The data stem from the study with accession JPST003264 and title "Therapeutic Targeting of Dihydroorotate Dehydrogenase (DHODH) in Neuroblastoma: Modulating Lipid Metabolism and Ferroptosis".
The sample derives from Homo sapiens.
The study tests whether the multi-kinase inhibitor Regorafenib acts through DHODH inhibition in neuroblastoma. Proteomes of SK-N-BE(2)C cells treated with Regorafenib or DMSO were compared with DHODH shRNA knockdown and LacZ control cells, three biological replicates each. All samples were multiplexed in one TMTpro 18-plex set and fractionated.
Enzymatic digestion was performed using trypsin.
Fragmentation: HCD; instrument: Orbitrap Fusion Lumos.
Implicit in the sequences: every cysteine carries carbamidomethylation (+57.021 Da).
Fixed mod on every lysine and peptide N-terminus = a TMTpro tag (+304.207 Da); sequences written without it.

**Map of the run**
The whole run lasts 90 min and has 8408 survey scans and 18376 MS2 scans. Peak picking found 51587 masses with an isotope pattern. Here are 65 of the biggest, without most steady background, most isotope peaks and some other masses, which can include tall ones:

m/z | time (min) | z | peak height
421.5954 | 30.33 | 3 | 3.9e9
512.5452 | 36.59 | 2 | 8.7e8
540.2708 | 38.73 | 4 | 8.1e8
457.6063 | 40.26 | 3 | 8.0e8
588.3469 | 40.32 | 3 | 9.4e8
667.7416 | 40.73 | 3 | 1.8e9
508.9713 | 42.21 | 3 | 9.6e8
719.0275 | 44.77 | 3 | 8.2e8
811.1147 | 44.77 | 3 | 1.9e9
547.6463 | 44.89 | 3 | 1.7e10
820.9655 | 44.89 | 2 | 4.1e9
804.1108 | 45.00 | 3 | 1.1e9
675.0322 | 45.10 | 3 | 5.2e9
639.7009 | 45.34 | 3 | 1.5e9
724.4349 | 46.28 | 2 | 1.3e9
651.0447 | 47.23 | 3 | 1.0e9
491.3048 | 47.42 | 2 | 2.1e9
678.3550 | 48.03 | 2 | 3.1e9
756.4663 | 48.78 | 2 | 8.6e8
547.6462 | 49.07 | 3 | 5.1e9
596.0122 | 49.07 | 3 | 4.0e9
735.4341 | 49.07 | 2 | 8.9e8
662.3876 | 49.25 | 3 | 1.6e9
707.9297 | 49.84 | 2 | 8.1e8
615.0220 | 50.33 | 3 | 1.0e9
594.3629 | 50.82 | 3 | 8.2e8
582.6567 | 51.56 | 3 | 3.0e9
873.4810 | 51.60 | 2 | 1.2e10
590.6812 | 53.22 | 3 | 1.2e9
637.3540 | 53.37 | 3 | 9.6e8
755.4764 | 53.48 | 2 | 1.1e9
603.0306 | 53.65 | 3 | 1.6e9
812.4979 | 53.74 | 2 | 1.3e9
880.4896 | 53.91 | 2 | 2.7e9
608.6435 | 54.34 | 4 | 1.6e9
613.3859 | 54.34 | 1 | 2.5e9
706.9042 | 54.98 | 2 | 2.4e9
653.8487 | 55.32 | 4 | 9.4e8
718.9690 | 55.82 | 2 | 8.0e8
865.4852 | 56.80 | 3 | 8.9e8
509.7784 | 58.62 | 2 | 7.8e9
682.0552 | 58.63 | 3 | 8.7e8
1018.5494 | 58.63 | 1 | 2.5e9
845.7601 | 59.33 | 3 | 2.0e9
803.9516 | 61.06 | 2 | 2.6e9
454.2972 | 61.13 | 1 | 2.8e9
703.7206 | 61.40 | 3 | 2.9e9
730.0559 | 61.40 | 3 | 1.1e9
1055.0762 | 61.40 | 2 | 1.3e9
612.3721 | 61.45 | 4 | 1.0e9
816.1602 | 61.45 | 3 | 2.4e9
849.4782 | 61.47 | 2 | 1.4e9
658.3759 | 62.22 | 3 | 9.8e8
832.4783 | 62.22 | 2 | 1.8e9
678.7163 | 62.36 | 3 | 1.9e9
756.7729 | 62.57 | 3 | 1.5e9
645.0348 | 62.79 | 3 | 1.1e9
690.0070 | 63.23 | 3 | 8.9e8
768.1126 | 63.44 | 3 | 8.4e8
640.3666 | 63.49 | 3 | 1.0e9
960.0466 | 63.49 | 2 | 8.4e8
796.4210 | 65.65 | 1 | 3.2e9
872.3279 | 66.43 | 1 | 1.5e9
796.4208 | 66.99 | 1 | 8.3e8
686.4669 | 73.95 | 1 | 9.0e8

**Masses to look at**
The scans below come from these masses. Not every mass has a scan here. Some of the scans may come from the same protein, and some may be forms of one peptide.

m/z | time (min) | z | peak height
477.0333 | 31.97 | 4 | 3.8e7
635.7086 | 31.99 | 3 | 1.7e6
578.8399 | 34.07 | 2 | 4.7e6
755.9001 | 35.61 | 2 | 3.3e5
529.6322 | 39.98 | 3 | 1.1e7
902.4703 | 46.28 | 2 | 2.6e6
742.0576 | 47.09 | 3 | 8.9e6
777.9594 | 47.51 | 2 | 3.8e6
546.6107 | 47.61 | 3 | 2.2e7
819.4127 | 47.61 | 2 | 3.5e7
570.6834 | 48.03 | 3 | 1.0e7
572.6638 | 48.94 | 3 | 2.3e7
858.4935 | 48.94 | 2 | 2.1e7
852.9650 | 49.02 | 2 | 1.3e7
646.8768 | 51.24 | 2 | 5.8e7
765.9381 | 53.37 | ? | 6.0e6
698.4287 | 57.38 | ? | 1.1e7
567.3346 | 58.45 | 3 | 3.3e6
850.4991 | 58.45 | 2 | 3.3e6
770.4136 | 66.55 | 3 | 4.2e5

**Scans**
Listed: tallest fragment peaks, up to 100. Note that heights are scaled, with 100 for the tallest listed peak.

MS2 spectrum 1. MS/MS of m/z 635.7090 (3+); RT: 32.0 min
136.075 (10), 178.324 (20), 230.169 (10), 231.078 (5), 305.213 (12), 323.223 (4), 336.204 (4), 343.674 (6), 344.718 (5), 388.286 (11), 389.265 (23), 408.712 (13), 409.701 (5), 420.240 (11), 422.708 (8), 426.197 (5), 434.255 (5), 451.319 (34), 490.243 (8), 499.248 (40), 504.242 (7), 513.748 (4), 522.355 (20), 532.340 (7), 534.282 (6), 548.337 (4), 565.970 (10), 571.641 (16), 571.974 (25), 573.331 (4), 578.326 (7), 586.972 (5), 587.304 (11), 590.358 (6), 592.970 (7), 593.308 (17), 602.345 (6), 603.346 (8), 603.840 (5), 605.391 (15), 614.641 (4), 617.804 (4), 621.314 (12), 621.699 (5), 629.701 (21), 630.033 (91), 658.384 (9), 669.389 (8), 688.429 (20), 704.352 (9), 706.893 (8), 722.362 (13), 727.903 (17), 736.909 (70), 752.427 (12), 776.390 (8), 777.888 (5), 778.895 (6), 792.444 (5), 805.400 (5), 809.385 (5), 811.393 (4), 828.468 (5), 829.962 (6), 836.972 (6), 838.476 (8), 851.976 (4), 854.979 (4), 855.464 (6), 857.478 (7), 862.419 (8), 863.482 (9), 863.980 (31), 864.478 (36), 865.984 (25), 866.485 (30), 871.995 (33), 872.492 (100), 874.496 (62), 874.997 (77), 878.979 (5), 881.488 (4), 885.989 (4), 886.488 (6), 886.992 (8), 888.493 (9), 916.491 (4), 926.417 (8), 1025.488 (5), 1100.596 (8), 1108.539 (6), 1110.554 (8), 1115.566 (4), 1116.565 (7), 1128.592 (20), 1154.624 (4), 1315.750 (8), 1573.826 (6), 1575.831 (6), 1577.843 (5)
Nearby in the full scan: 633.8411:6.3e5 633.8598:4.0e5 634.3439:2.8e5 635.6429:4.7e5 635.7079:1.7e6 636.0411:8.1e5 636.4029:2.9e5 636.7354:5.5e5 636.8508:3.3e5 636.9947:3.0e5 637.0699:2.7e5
Interpretation: ERPSQPEGLRK
Estimated probability: 0.95
Protein: Eukaryotic translation initiation factor 4 gamma 1 (EIF4G1, Q04637)
Explained peaks: 451.319 y1; 389.265 y4^2; 1315.750 y9; 658.384 y9^2; 434.255 b1; 590.358 b2; 1128.592 b7; 593.308 b8^2; 727.903 b10^2; 573.331 b2-NH3; 1100.596 a7; 629.701 precursor-H2O^3; 630.033 precursor-NH3^3; 305.213 cleaved tag

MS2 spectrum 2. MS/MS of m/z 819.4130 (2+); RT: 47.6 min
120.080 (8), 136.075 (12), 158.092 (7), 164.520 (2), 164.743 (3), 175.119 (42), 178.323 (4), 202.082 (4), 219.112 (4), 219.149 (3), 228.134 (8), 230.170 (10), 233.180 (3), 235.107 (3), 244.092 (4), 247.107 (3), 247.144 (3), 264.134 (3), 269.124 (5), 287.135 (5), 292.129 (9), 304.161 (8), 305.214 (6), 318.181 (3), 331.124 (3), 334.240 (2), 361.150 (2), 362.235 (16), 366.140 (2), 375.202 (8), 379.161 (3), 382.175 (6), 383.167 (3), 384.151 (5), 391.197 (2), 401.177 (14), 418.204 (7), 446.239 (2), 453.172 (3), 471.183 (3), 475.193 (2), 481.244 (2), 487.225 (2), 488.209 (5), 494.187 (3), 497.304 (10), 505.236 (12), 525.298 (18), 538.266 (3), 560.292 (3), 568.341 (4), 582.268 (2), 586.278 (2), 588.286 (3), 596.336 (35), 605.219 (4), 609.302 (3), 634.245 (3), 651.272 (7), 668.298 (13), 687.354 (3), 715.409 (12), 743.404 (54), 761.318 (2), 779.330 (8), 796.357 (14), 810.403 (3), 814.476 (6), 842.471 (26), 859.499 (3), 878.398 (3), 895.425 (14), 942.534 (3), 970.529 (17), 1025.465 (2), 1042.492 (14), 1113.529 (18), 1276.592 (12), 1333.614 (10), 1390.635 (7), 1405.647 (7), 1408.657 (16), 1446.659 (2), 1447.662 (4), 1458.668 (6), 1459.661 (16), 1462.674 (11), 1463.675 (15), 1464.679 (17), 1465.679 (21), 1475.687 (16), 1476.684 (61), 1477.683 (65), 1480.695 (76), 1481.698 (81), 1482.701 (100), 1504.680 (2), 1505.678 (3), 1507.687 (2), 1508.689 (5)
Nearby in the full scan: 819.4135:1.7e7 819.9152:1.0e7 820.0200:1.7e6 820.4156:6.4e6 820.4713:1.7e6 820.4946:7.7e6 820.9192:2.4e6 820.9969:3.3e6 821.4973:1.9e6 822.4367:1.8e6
Interpretation: GYAFVQYSNER
Estimated probability: 0.99
Protein: RNA-binding protein Raly (RALY, Q9UKM9)
Explained peaks: 175.119 y1; 304.161 y2; 418.204 y3; 505.236 y4; 668.298 y5; 796.357 y6; 895.425 y7; 1042.492 y8; 1113.529 y9; 1276.592 y10; 362.235 b1; 525.298 b2; 596.336 b3; 743.404 b4; 842.471 b5; 970.529 b6; 158.092 y1-NH3; 287.135 y2-NH3; 401.177 y3-NH3; 487.225 y4-H2O; 488.209 y4-NH3; 651.272 y5-NH3; 779.330 y6-NH3; 878.398 y7-NH3; 1025.465 y8-NH3; 334.240 a1; 497.304 a2; 568.341 a3; 715.409 a4; 814.476 a5; 942.534 a6; 810.403 precursor-H2O^2; 318.181 int(AFV); 331.124 int(SNE); 361.150 int(QYS-H2O); 375.202 int(FVQ); 379.161 int(QYS); 382.175 int(YAF); 391.197 int(VQY); 446.239 int(AFVQ); 481.244 int(YAFV); 494.187 int(YSNE); 538.266 int(FVQY); 120.080 imm(F); 136.075 imm(Y); 305.214 cleaved tag

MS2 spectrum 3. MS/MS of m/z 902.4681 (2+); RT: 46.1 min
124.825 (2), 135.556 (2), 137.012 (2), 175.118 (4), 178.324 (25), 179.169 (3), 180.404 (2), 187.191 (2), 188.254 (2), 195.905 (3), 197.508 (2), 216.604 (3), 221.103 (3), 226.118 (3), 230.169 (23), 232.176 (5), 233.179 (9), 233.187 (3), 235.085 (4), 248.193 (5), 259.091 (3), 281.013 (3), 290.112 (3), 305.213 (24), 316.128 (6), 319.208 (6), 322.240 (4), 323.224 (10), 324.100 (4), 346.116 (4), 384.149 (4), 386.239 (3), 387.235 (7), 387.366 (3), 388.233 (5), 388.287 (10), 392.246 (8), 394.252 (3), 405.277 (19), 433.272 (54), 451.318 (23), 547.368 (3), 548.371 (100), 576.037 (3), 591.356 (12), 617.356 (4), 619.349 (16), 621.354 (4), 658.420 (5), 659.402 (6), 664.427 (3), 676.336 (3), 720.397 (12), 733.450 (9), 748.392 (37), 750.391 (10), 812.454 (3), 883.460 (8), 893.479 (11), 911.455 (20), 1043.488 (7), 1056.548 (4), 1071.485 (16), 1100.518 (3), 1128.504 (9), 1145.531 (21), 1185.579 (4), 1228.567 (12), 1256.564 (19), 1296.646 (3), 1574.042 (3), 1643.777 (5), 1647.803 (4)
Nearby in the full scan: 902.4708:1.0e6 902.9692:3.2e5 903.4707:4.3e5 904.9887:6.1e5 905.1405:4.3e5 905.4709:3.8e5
Interpretation: QWEYCGQPK
Estimated probability: 0.99
Protein: Peptidyl-tRNA hydrolase 2, mitochondrial (PTRH2, Q9Y3E5)
Explained peaks: 451.318 y1; 548.371 y2; 733.450 y4; 893.479 y5; 1056.548 y6; 1185.579 y7; 433.272 b1; 619.349 b2; 748.392 b3; 911.455 b4; 1071.485 b5; 1128.504 b6; 1256.564 b7; 658.420 y3-H2O; 659.402 y3-NH3; 405.277 a1; 591.356 a2; 720.397 a3; 883.460 a4; 1043.488 a5; 1100.518 a6; 1228.567 a7; 226.118 int(QP); 316.128 int(WE); 324.100 int(YC); 346.116 int(CGQ); 305.213 cleaved tag

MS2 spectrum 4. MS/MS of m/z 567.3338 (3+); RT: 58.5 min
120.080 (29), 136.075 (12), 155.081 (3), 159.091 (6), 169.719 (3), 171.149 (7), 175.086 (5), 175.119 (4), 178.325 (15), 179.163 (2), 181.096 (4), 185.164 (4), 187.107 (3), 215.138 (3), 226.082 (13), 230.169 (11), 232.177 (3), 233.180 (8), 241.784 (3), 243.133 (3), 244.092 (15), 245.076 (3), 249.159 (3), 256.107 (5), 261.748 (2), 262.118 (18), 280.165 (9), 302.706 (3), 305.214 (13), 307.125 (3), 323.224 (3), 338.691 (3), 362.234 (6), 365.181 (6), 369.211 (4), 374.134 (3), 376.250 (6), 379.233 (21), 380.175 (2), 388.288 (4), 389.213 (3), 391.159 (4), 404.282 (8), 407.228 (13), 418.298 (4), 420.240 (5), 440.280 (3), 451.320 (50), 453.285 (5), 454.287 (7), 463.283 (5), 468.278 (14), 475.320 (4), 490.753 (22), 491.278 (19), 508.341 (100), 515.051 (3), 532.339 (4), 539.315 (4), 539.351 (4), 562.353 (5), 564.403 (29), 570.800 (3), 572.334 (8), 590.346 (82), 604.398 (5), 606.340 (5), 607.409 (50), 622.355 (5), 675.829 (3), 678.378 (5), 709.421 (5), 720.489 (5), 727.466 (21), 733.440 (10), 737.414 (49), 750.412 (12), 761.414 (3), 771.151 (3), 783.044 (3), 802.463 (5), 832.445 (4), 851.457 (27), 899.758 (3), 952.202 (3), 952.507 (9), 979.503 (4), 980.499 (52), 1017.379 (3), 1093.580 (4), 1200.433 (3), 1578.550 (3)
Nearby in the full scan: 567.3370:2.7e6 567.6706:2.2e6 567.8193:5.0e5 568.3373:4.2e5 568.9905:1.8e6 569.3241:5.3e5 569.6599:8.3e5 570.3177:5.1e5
Interpretation: GEVFNELVGK
Estimated probability: 0.99
Protein: Integrin beta-1 (ITGB1, P05556)
Explained peaks: 451.320 y1; 508.341 y2; 607.409 y3; 720.489 y4; 362.234 b1; 491.278 b2; 590.346 b3; 737.414 b4; 851.457 b5; 980.499 b6; 1093.580 b7; 572.334 b3-H2O; 463.283 a2; 562.353 a3; 709.421 a4; 952.507 a6; 215.138 int(EL-CO); 226.082 int(NE-H2O); 243.133 int(EL); 244.092 int(NE); 262.118 int(FN); 391.159 int(FNE); 120.080 imm(F); 305.214 cleaved tag

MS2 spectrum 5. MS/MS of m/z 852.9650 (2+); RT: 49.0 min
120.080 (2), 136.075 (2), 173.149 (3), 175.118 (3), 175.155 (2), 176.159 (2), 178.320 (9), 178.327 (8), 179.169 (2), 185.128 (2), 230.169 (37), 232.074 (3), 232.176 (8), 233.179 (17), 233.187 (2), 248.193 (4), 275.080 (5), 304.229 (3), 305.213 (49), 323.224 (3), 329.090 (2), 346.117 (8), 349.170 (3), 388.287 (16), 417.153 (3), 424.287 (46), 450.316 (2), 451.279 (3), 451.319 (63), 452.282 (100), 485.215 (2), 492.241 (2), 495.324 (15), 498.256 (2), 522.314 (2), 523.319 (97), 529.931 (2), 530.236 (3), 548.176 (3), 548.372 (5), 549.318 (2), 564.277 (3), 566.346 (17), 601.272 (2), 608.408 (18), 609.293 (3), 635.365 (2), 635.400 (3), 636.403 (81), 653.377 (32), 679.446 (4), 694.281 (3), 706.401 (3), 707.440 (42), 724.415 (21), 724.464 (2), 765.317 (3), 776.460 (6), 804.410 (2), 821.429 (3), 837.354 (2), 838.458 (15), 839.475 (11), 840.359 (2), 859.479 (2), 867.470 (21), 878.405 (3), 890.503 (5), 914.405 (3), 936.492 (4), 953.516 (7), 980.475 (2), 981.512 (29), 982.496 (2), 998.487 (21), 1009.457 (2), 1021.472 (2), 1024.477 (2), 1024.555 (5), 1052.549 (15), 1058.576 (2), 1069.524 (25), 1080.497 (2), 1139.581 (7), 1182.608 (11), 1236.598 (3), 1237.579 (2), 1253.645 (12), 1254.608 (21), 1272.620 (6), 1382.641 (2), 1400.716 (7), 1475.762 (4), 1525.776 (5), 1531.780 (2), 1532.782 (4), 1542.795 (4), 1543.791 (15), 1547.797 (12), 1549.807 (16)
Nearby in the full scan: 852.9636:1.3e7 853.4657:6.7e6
Interpretation: FALACNASDK
Estimated probability: 0.99
Protein: Replication factor C subunit 2 (RFC2, P35250)
Explained peaks: 451.319 y1; 566.346 y2; 653.377 y3; 724.415 y4; 838.458 y5; 998.487 y6; 1069.524 y7; 1182.608 y8; 1253.645 y9; 452.282 b1; 523.319 b2; 636.403 b3; 707.440 b4; 867.470 b5; 981.512 b6; 1052.549 b7; 1139.581 b8; 1254.608 b9; 549.318 y2-NH3; 635.365 y3-H2O; 706.401 y4-H2O; 821.429 y5-NH3; 980.475 y6-H2O; 1236.598 b9-H2O; 1237.579 b9-NH3; 424.287 a1; 495.324 a2; 608.408 a3; 679.446 a4; 839.475 a5; 953.516 a6; 1024.555 a7; 185.128 int(AL); 232.074 int(AC); 275.080 int(CN); 346.117 int(ACN); 417.153 int(ACNA); 120.080 imm(F); 305.213 cleaved tag

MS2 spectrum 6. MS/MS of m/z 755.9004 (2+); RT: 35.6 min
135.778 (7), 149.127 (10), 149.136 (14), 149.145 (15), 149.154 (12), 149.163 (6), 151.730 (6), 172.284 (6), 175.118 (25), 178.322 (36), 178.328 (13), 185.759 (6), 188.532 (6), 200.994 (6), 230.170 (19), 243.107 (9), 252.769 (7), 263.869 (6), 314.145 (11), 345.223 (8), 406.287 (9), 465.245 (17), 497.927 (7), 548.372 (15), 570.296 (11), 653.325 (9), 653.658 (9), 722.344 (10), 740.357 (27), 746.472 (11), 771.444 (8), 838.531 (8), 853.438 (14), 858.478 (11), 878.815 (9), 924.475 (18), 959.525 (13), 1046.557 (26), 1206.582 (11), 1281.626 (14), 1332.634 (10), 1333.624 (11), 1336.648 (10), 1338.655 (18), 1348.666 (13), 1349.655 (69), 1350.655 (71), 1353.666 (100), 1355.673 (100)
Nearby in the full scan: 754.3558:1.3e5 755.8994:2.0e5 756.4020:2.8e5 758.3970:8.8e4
Interpretation: CSTSIANQAVR
Estimated probability: 0.99
Protein: PDZ and LIM domain protein 2 (PDLIM2, Q96JY6)
Explained peaks: 175.118 y1; 345.223 y3; 771.444 y7; 858.478 y8; 959.525 y9; 1046.557 y10; 465.245 b1; 653.325 b3; 740.357 b4; 853.438 b5; 924.475 b6; 570.296 y5-NH3; 722.344 b4-H2O; 314.145 int(ANQ)

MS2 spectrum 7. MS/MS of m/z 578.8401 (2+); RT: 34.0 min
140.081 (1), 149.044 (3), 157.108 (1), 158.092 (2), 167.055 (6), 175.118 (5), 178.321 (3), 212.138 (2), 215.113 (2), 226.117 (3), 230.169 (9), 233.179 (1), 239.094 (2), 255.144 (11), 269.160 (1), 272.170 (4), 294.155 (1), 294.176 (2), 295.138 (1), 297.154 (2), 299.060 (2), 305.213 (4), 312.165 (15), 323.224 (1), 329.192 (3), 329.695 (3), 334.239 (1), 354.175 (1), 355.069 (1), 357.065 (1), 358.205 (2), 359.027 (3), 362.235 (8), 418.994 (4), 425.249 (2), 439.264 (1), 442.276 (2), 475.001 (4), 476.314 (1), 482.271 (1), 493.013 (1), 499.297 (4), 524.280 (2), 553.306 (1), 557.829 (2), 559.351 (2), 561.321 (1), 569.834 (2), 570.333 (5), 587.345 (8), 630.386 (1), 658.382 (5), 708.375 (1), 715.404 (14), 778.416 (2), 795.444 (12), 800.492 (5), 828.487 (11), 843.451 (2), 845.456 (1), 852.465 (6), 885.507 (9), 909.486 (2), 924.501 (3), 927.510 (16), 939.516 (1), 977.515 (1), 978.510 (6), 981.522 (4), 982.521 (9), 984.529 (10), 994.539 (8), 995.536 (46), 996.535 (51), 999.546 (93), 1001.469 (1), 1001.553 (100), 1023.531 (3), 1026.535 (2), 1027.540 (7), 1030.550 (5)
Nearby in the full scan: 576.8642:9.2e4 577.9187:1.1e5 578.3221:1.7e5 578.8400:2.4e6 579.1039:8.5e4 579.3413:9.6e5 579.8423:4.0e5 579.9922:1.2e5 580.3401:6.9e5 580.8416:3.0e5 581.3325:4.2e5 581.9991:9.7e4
Interpretation: GPQAGLGPR
Estimated probability: 0.99
Protein: a variant or close relative of Eukaryotic translation initiation factor 4 gamma 1 (EIF4G1, Q04637)
Explained peaks: 175.118 y1; 272.170 y2; 329.192 y3; 442.276 y4; 499.297 y5; 570.333 y6; 795.444 y8; 362.235 b1; 587.345 b3; 658.382 b4; 715.404 b5; 828.487 b6; 885.507 b7; 157.108 y1-H2O; 158.092 y1-NH3; 255.144 y2-NH3; 312.165 y3-NH3; 425.249 y4-NH3; 482.271 y5-NH3; 553.306 y6-NH3; 778.416 y8-NH3; 334.239 a1; 559.351 a3; 630.386 a4; 800.492 a6; 569.834 precursor-H2O^2; 297.154 int(PQA); 354.175 int(PQAG); 524.280 int(PQAGLG); 305.213 cleaved tag

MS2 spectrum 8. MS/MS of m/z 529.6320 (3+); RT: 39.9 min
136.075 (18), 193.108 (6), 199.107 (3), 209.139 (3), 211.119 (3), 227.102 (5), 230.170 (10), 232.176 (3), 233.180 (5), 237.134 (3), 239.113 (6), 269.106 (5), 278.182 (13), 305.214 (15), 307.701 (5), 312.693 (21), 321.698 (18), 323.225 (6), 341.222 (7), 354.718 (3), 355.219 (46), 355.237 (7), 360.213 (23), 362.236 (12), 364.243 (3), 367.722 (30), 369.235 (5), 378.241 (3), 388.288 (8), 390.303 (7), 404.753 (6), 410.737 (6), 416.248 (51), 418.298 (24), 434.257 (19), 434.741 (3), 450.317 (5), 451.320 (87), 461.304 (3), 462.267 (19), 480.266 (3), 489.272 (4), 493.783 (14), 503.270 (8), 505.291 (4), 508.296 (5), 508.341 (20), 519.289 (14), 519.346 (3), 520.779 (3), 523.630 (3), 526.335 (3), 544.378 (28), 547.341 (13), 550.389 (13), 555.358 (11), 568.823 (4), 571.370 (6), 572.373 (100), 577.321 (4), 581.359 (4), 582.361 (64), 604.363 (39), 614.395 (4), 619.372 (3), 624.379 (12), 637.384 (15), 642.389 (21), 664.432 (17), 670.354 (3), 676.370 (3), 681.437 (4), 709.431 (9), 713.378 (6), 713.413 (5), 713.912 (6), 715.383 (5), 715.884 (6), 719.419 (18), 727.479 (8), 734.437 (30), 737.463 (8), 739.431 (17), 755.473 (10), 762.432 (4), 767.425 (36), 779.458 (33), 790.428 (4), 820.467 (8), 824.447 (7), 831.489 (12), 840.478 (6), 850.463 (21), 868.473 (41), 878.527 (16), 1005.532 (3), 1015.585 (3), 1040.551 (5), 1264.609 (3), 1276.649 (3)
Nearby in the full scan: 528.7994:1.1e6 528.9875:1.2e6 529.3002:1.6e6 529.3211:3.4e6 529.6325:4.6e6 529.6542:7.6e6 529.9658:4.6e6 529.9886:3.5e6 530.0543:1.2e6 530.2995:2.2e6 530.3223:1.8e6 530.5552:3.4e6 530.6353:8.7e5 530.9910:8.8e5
Interpretation: EIGYTHMK
Estimated probability: 0.99
Protein: Replication factor C subunit 2 (RFC2, P35250)
Explained peaks: 451.320 y1; 582.361 y2; 719.419 y3; 360.213 y3^2; 820.467 y4; 410.737 y4^2; 1040.551 y6; 520.779 y6^2; 577.321 y7^2; 434.257 b1; 547.341 b2; 604.363 b3; 767.425 b4; 868.473 b5; 1005.532 b6; 503.270 b6^2; 850.463 b5-H2O; 519.346 a2; 739.431 a4; 840.478 a5; 523.630 precursor-H2O^3; 136.075 imm(Y); 305.214 cleaved tag

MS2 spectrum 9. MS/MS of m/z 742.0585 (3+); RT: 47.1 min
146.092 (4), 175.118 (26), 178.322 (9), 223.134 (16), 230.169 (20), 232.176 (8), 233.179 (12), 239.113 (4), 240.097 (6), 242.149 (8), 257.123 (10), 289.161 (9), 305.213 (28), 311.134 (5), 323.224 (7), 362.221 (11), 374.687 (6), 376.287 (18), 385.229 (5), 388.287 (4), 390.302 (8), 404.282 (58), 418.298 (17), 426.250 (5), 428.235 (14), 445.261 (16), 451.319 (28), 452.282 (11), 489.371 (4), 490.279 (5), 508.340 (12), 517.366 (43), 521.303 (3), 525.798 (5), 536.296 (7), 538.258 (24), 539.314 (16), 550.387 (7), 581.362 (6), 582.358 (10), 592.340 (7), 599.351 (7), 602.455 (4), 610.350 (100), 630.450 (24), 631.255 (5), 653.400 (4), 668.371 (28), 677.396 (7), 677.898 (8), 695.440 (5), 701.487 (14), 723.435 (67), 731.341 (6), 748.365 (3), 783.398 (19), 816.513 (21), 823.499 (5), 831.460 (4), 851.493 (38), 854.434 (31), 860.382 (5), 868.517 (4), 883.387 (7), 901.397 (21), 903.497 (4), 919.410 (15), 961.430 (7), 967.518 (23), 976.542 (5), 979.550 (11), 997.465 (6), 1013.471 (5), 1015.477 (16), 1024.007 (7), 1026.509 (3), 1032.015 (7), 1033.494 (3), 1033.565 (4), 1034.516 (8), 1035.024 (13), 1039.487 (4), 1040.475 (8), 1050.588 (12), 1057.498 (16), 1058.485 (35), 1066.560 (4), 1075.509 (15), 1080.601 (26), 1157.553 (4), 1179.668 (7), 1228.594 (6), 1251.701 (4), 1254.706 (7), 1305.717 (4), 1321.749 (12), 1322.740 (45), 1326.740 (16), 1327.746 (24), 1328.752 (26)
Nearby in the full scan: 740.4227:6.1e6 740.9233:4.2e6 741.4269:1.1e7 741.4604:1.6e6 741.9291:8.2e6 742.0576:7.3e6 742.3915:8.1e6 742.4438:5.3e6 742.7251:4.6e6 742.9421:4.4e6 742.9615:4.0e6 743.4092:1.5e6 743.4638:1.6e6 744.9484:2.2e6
Interpretation: FSALQQAVPTESTDNRR
Estimated probability: 0.99
Protein: Eukaryotic translation initiation factor 4 gamma 1 (EIF4G1, Q04637)
Explained peaks: 175.118 y1; 445.261 y3; 223.134 y3^2; 748.365 y6; 374.687 y6^2; 1075.509 y9; 538.258 y9^2; 452.282 b1; 539.314 b2; 610.350 b3; 723.435 b4; 851.493 b5; 979.550 b6; 1050.588 b7; 428.235 y3-NH3; 731.341 y6-NH3; 860.382 y7-NH3; 961.430 y8-NH3; 1057.498 y9-H2O; 1058.485 y9-NH3; 1157.553 y10-NH3; 1228.594 y11-NH3; 521.303 b2-H2O; 592.340 b3-H2O; 1033.565 b7-NH3; 582.358 a3; 695.440 a4; 823.499 a5; 631.255 int(PTESTD); 305.213 cleaved tag

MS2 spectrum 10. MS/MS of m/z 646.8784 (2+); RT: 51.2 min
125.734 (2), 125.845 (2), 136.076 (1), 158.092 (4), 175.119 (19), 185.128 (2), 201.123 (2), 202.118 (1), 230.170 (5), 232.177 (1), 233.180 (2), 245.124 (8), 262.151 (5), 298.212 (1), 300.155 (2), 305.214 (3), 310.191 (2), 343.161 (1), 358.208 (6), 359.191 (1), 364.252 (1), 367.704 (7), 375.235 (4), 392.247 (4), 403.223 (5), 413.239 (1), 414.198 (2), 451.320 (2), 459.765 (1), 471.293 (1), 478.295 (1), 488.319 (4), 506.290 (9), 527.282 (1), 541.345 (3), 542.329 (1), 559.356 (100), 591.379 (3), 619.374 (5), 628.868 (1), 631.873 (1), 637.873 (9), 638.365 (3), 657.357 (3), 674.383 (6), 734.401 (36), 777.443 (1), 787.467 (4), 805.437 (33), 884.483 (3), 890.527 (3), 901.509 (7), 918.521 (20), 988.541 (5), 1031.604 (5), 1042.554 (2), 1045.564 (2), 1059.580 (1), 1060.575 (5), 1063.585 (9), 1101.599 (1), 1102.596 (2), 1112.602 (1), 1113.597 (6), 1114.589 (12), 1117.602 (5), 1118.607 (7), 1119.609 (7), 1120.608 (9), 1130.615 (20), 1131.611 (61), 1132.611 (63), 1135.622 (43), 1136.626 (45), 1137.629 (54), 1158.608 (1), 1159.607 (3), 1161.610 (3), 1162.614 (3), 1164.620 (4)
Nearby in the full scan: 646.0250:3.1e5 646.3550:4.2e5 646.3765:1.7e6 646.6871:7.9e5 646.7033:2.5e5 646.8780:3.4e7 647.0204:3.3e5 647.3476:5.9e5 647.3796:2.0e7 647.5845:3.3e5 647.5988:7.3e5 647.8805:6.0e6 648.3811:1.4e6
Interpretation: SNIDALLSR
Estimated probability: 0.99
Protein: RNA-binding protein Raly (RALY, Q9UKM9)
Explained peaks: 175.119 y1; 262.151 y2; 375.235 y3; 488.319 y4; 559.356 y5; 674.383 y6; 787.467 y7; 901.509 y8; 392.247 b1; 506.290 b2; 619.374 b3; 734.401 b4; 805.437 b5; 918.521 b6; 1031.604 b7; 158.092 y1-NH3; 245.124 y2-NH3; 358.208 y3-NH3; 471.293 y4-NH3; 541.345 y5-H2O; 542.329 y5-NH3; 657.357 y6-NH3; 884.483 y8-NH3; 364.252 a1; 478.295 a2; 591.379 a3; 777.443 a5; 890.527 a6; 637.873 precursor-H2O^2; 638.365 precursor-NH3^2; 185.128 int(AL); 201.123 int(LS); 298.212 int(ALL); 300.155 int(IDA); 343.161 int(NID); 413.239 int(IDAL); 414.198 int(NIDA); 305.214 cleaved tag

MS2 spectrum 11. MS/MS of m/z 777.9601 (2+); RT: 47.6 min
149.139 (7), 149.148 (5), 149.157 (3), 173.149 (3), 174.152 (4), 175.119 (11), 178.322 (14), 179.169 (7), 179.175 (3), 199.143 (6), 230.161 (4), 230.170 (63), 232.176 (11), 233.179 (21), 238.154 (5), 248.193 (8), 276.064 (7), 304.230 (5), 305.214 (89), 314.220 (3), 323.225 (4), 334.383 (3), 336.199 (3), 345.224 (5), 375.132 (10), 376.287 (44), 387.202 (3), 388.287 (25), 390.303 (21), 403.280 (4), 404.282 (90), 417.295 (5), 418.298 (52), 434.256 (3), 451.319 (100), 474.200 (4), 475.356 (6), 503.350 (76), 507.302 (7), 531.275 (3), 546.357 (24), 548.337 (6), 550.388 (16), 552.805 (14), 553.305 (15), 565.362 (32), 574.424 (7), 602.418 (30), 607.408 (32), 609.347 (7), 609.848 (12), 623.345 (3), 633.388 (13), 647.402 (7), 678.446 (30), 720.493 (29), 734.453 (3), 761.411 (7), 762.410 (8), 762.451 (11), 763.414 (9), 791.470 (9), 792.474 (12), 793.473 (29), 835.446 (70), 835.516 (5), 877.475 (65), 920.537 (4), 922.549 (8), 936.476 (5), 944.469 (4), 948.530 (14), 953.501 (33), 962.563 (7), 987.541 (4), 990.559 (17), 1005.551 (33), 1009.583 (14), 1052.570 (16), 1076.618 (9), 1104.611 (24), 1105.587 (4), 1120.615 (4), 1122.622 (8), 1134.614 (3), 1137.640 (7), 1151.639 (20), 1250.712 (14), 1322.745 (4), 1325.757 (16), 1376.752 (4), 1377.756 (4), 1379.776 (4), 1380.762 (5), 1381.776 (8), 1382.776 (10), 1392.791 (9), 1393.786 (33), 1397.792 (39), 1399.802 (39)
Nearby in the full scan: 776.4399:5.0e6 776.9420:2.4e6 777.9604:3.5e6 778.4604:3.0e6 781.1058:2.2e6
Interpretation: VVVCDINK
Estimated probability: 0.99
Protein: 2-methoxy-6-polyprenyl-1,4-benzoquinol methylase, mitochondrial (COQ5, Q5HYK3)
Explained peaks: 451.319 y1; 565.362 y2; 678.446 y3; 793.473 y4; 953.501 y5; 1052.570 y6; 1151.639 y7; 404.282 b1; 503.350 b2; 602.418 b3; 762.451 b4; 877.475 b5; 990.559 b6; 1104.611 b7; 548.337 y2-NH3; 936.476 y5-NH3; 1134.614 y7-NH3; 376.287 a1; 475.356 a2; 574.424 a3; 734.453 a4; 962.563 a6; 375.132 int(VCD); 474.200 int(VVCD); 305.214 cleaved tag

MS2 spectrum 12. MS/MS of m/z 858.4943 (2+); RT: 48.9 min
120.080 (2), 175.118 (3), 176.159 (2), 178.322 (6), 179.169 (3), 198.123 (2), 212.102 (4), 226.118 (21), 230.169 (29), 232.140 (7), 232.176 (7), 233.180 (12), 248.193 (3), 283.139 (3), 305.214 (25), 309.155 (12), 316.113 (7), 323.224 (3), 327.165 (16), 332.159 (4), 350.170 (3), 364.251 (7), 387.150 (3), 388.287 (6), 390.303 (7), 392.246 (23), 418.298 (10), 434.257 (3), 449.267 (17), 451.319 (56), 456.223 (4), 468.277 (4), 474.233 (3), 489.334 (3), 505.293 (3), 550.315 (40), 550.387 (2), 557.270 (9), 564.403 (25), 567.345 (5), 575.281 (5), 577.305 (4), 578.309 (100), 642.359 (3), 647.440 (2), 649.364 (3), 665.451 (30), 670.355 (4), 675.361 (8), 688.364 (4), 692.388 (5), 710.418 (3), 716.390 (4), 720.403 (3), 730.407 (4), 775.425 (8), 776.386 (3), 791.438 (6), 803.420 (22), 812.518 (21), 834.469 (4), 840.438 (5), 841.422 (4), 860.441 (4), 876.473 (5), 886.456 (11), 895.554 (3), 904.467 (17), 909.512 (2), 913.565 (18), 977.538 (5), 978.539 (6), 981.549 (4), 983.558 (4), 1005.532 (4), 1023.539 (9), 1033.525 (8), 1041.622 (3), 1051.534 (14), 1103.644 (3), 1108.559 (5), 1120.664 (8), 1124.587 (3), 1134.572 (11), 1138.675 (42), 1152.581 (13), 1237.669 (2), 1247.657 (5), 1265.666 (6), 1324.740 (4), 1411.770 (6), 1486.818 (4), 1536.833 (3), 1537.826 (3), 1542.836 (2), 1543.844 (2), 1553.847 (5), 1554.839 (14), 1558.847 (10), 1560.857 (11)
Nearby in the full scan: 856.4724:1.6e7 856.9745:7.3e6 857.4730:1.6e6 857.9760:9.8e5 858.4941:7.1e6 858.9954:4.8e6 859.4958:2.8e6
Interpretation: SGEPQTFTLK
Estimated probability: 0.99
Protein: Integrin beta-1 (ITGB1, P05556)
Explained peaks: 451.319 y1; 564.403 y2; 665.451 y3; 812.518 y4; 913.565 y5; 1041.622 y6; 1138.675 y7; 1324.740 y9; 392.246 b1; 449.267 b2; 578.309 b3; 675.361 b4; 803.420 b5; 904.467 b6; 1051.534 b7; 1152.581 b8; 1265.666 b9; 647.440 y3-H2O; 895.554 y5-H2O; 1120.664 y7-H2O; 886.456 b6-H2O; 1033.525 b7-H2O; 1134.572 b8-H2O; 1247.657 b9-H2O; 364.251 a1; 550.315 a3; 775.425 a5; 876.473 a6; 1023.539 a7; 1124.587 a8; 1237.669 a9; 198.123 int(PQ-CO); 226.118 int(PQ); 309.155 int(PQT-H2O); 327.165 int(PQT); 332.159 int(TFT-H2O); 350.170 int(TFT); 474.233 int(PQTF); 575.281 int(PQTFT); 688.364 int(PQTFTL); 120.080 imm(F); 305.214 cleaved tag

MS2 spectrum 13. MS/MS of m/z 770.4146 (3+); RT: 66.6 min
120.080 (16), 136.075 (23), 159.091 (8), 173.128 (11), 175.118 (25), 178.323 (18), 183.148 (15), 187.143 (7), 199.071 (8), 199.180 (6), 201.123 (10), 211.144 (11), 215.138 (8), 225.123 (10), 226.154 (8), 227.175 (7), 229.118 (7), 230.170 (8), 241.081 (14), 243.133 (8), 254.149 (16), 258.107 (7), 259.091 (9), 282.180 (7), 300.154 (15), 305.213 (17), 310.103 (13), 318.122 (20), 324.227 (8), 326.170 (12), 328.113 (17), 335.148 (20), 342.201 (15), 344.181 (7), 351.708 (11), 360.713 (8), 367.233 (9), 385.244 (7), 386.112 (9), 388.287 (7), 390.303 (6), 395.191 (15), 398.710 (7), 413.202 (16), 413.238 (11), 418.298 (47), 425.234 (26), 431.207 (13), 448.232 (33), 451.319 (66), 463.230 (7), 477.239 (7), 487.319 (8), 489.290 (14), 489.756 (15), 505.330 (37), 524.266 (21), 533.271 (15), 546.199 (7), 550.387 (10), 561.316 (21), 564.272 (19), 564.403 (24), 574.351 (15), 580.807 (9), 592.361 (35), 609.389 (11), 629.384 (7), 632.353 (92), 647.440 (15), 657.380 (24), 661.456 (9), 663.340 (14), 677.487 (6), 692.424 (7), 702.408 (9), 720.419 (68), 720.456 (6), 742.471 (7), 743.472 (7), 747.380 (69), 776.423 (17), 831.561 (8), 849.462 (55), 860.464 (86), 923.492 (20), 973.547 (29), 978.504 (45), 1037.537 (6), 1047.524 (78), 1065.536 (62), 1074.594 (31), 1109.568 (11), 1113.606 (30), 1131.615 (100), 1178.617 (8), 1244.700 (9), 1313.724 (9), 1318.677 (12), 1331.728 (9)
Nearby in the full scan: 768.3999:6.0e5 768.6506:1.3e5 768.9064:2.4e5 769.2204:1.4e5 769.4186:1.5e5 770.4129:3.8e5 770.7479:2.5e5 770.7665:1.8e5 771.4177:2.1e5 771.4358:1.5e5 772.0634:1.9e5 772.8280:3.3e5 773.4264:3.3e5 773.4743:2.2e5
Interpretation: LSSQEESIGTLLDAIICR
Estimated probability: 0.99
Protein: EKC/KEOPS complex subunit TPRKB (TPRKB, Q9Y3C4)
Explained peaks: 175.118 y1; 335.148 y2; 448.232 y3; 561.316 y4; 632.353 y5; 747.380 y6; 860.464 y7; 973.547 y8; 1074.594 y9; 1131.615 y10; 1244.700 y11; 1331.728 y12; 418.298 b1; 505.330 b2; 592.361 b3; 720.419 b4; 849.462 b5; 978.504 b6; 1065.536 b7; 1178.617 b8; 318.122 y2-NH3; 431.207 y3-NH3; 1113.606 y10-H2O; 1313.724 y12-H2O; 487.319 b2-H2O; 574.351 b3-H2O; 702.408 b4-H2O; 1047.524 b7-H2O; 1318.677 b10-H2O; 390.303 a1; 692.424 a4; 1037.537 a7; 173.128 int(SI-CO); 187.143 int(TL-CO); 199.180 int(LL-CO); 201.123 int(SI); 215.138 int(TL); 227.175 int(LL); 229.118 int(LD); 241.081 int(EE-H2O); 258.107 int(QE); 259.091 int(EE); 300.154 int(LDA); 342.201 int(LLD); 385.244 int(IGTL); 413.238 int(LLDA); 305.213 cleaved tag

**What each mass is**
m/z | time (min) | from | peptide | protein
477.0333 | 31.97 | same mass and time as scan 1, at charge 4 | ERPSQPEGLRK | EIF4G1
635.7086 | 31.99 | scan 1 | ERPSQPEGLRK | EIF4G1
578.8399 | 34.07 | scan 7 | GPQAGLGPR | a variant or close relative of EIF4G1
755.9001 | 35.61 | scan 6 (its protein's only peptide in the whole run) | CSTSIANQAVR | PDLIM2 (rests on one peptide)
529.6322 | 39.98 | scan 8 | EIGYTHMK | RFC2
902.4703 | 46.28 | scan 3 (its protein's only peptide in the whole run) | QWEYCGQPK | PTRH2 (rests on one peptide)
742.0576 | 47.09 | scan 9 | FSALQQAVPTESTDNRR | EIF4G1
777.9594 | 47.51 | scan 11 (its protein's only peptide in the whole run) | VVVCDINK | COQ5 (rests on one peptide)
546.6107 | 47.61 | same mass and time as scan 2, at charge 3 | GYAFVQYSNER | RALY
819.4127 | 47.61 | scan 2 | GYAFVQYSNER | RALY
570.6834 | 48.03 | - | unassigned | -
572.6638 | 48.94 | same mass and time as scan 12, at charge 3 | SGEPQTFTLK | ITGB1
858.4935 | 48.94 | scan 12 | SGEPQTFTLK | ITGB1
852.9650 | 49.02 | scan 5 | FALACNASDK | RFC2
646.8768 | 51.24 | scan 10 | SNIDALLSR | RALY
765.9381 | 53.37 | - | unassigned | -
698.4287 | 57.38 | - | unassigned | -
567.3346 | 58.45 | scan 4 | GEVFNELVGK | ITGB1
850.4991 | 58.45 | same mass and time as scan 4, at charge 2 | GEVFNELVGK | ITGB1
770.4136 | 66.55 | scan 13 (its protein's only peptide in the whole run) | LSSQEESIGTLLDAIICR | TPRKB (rests on one peptide)

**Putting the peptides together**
- Scans 1, 7 and 9: 3 peptides of Eukaryotic translation initiation factor 4 gamma 1 (EIF4G1, Q04637) or of its close relatives.
- Scans 2 and 10: 2 peptides of RNA-binding protein Raly (RALY, Q9UKM9). These scans cover residues 56-66 and 199-207 of its 306 residues.
- Scans 4 and 12: 2 peptides of Integrin beta-1 (ITGB1, P05556). These scans cover residues 125-134 and 229-238 of its 798 residues.
- Scans 5 and 8: 2 peptides of Replication factor C subunit 2 (RFC2, P35250). These scans cover residues 167-176 and 319-326 of its 354 residues.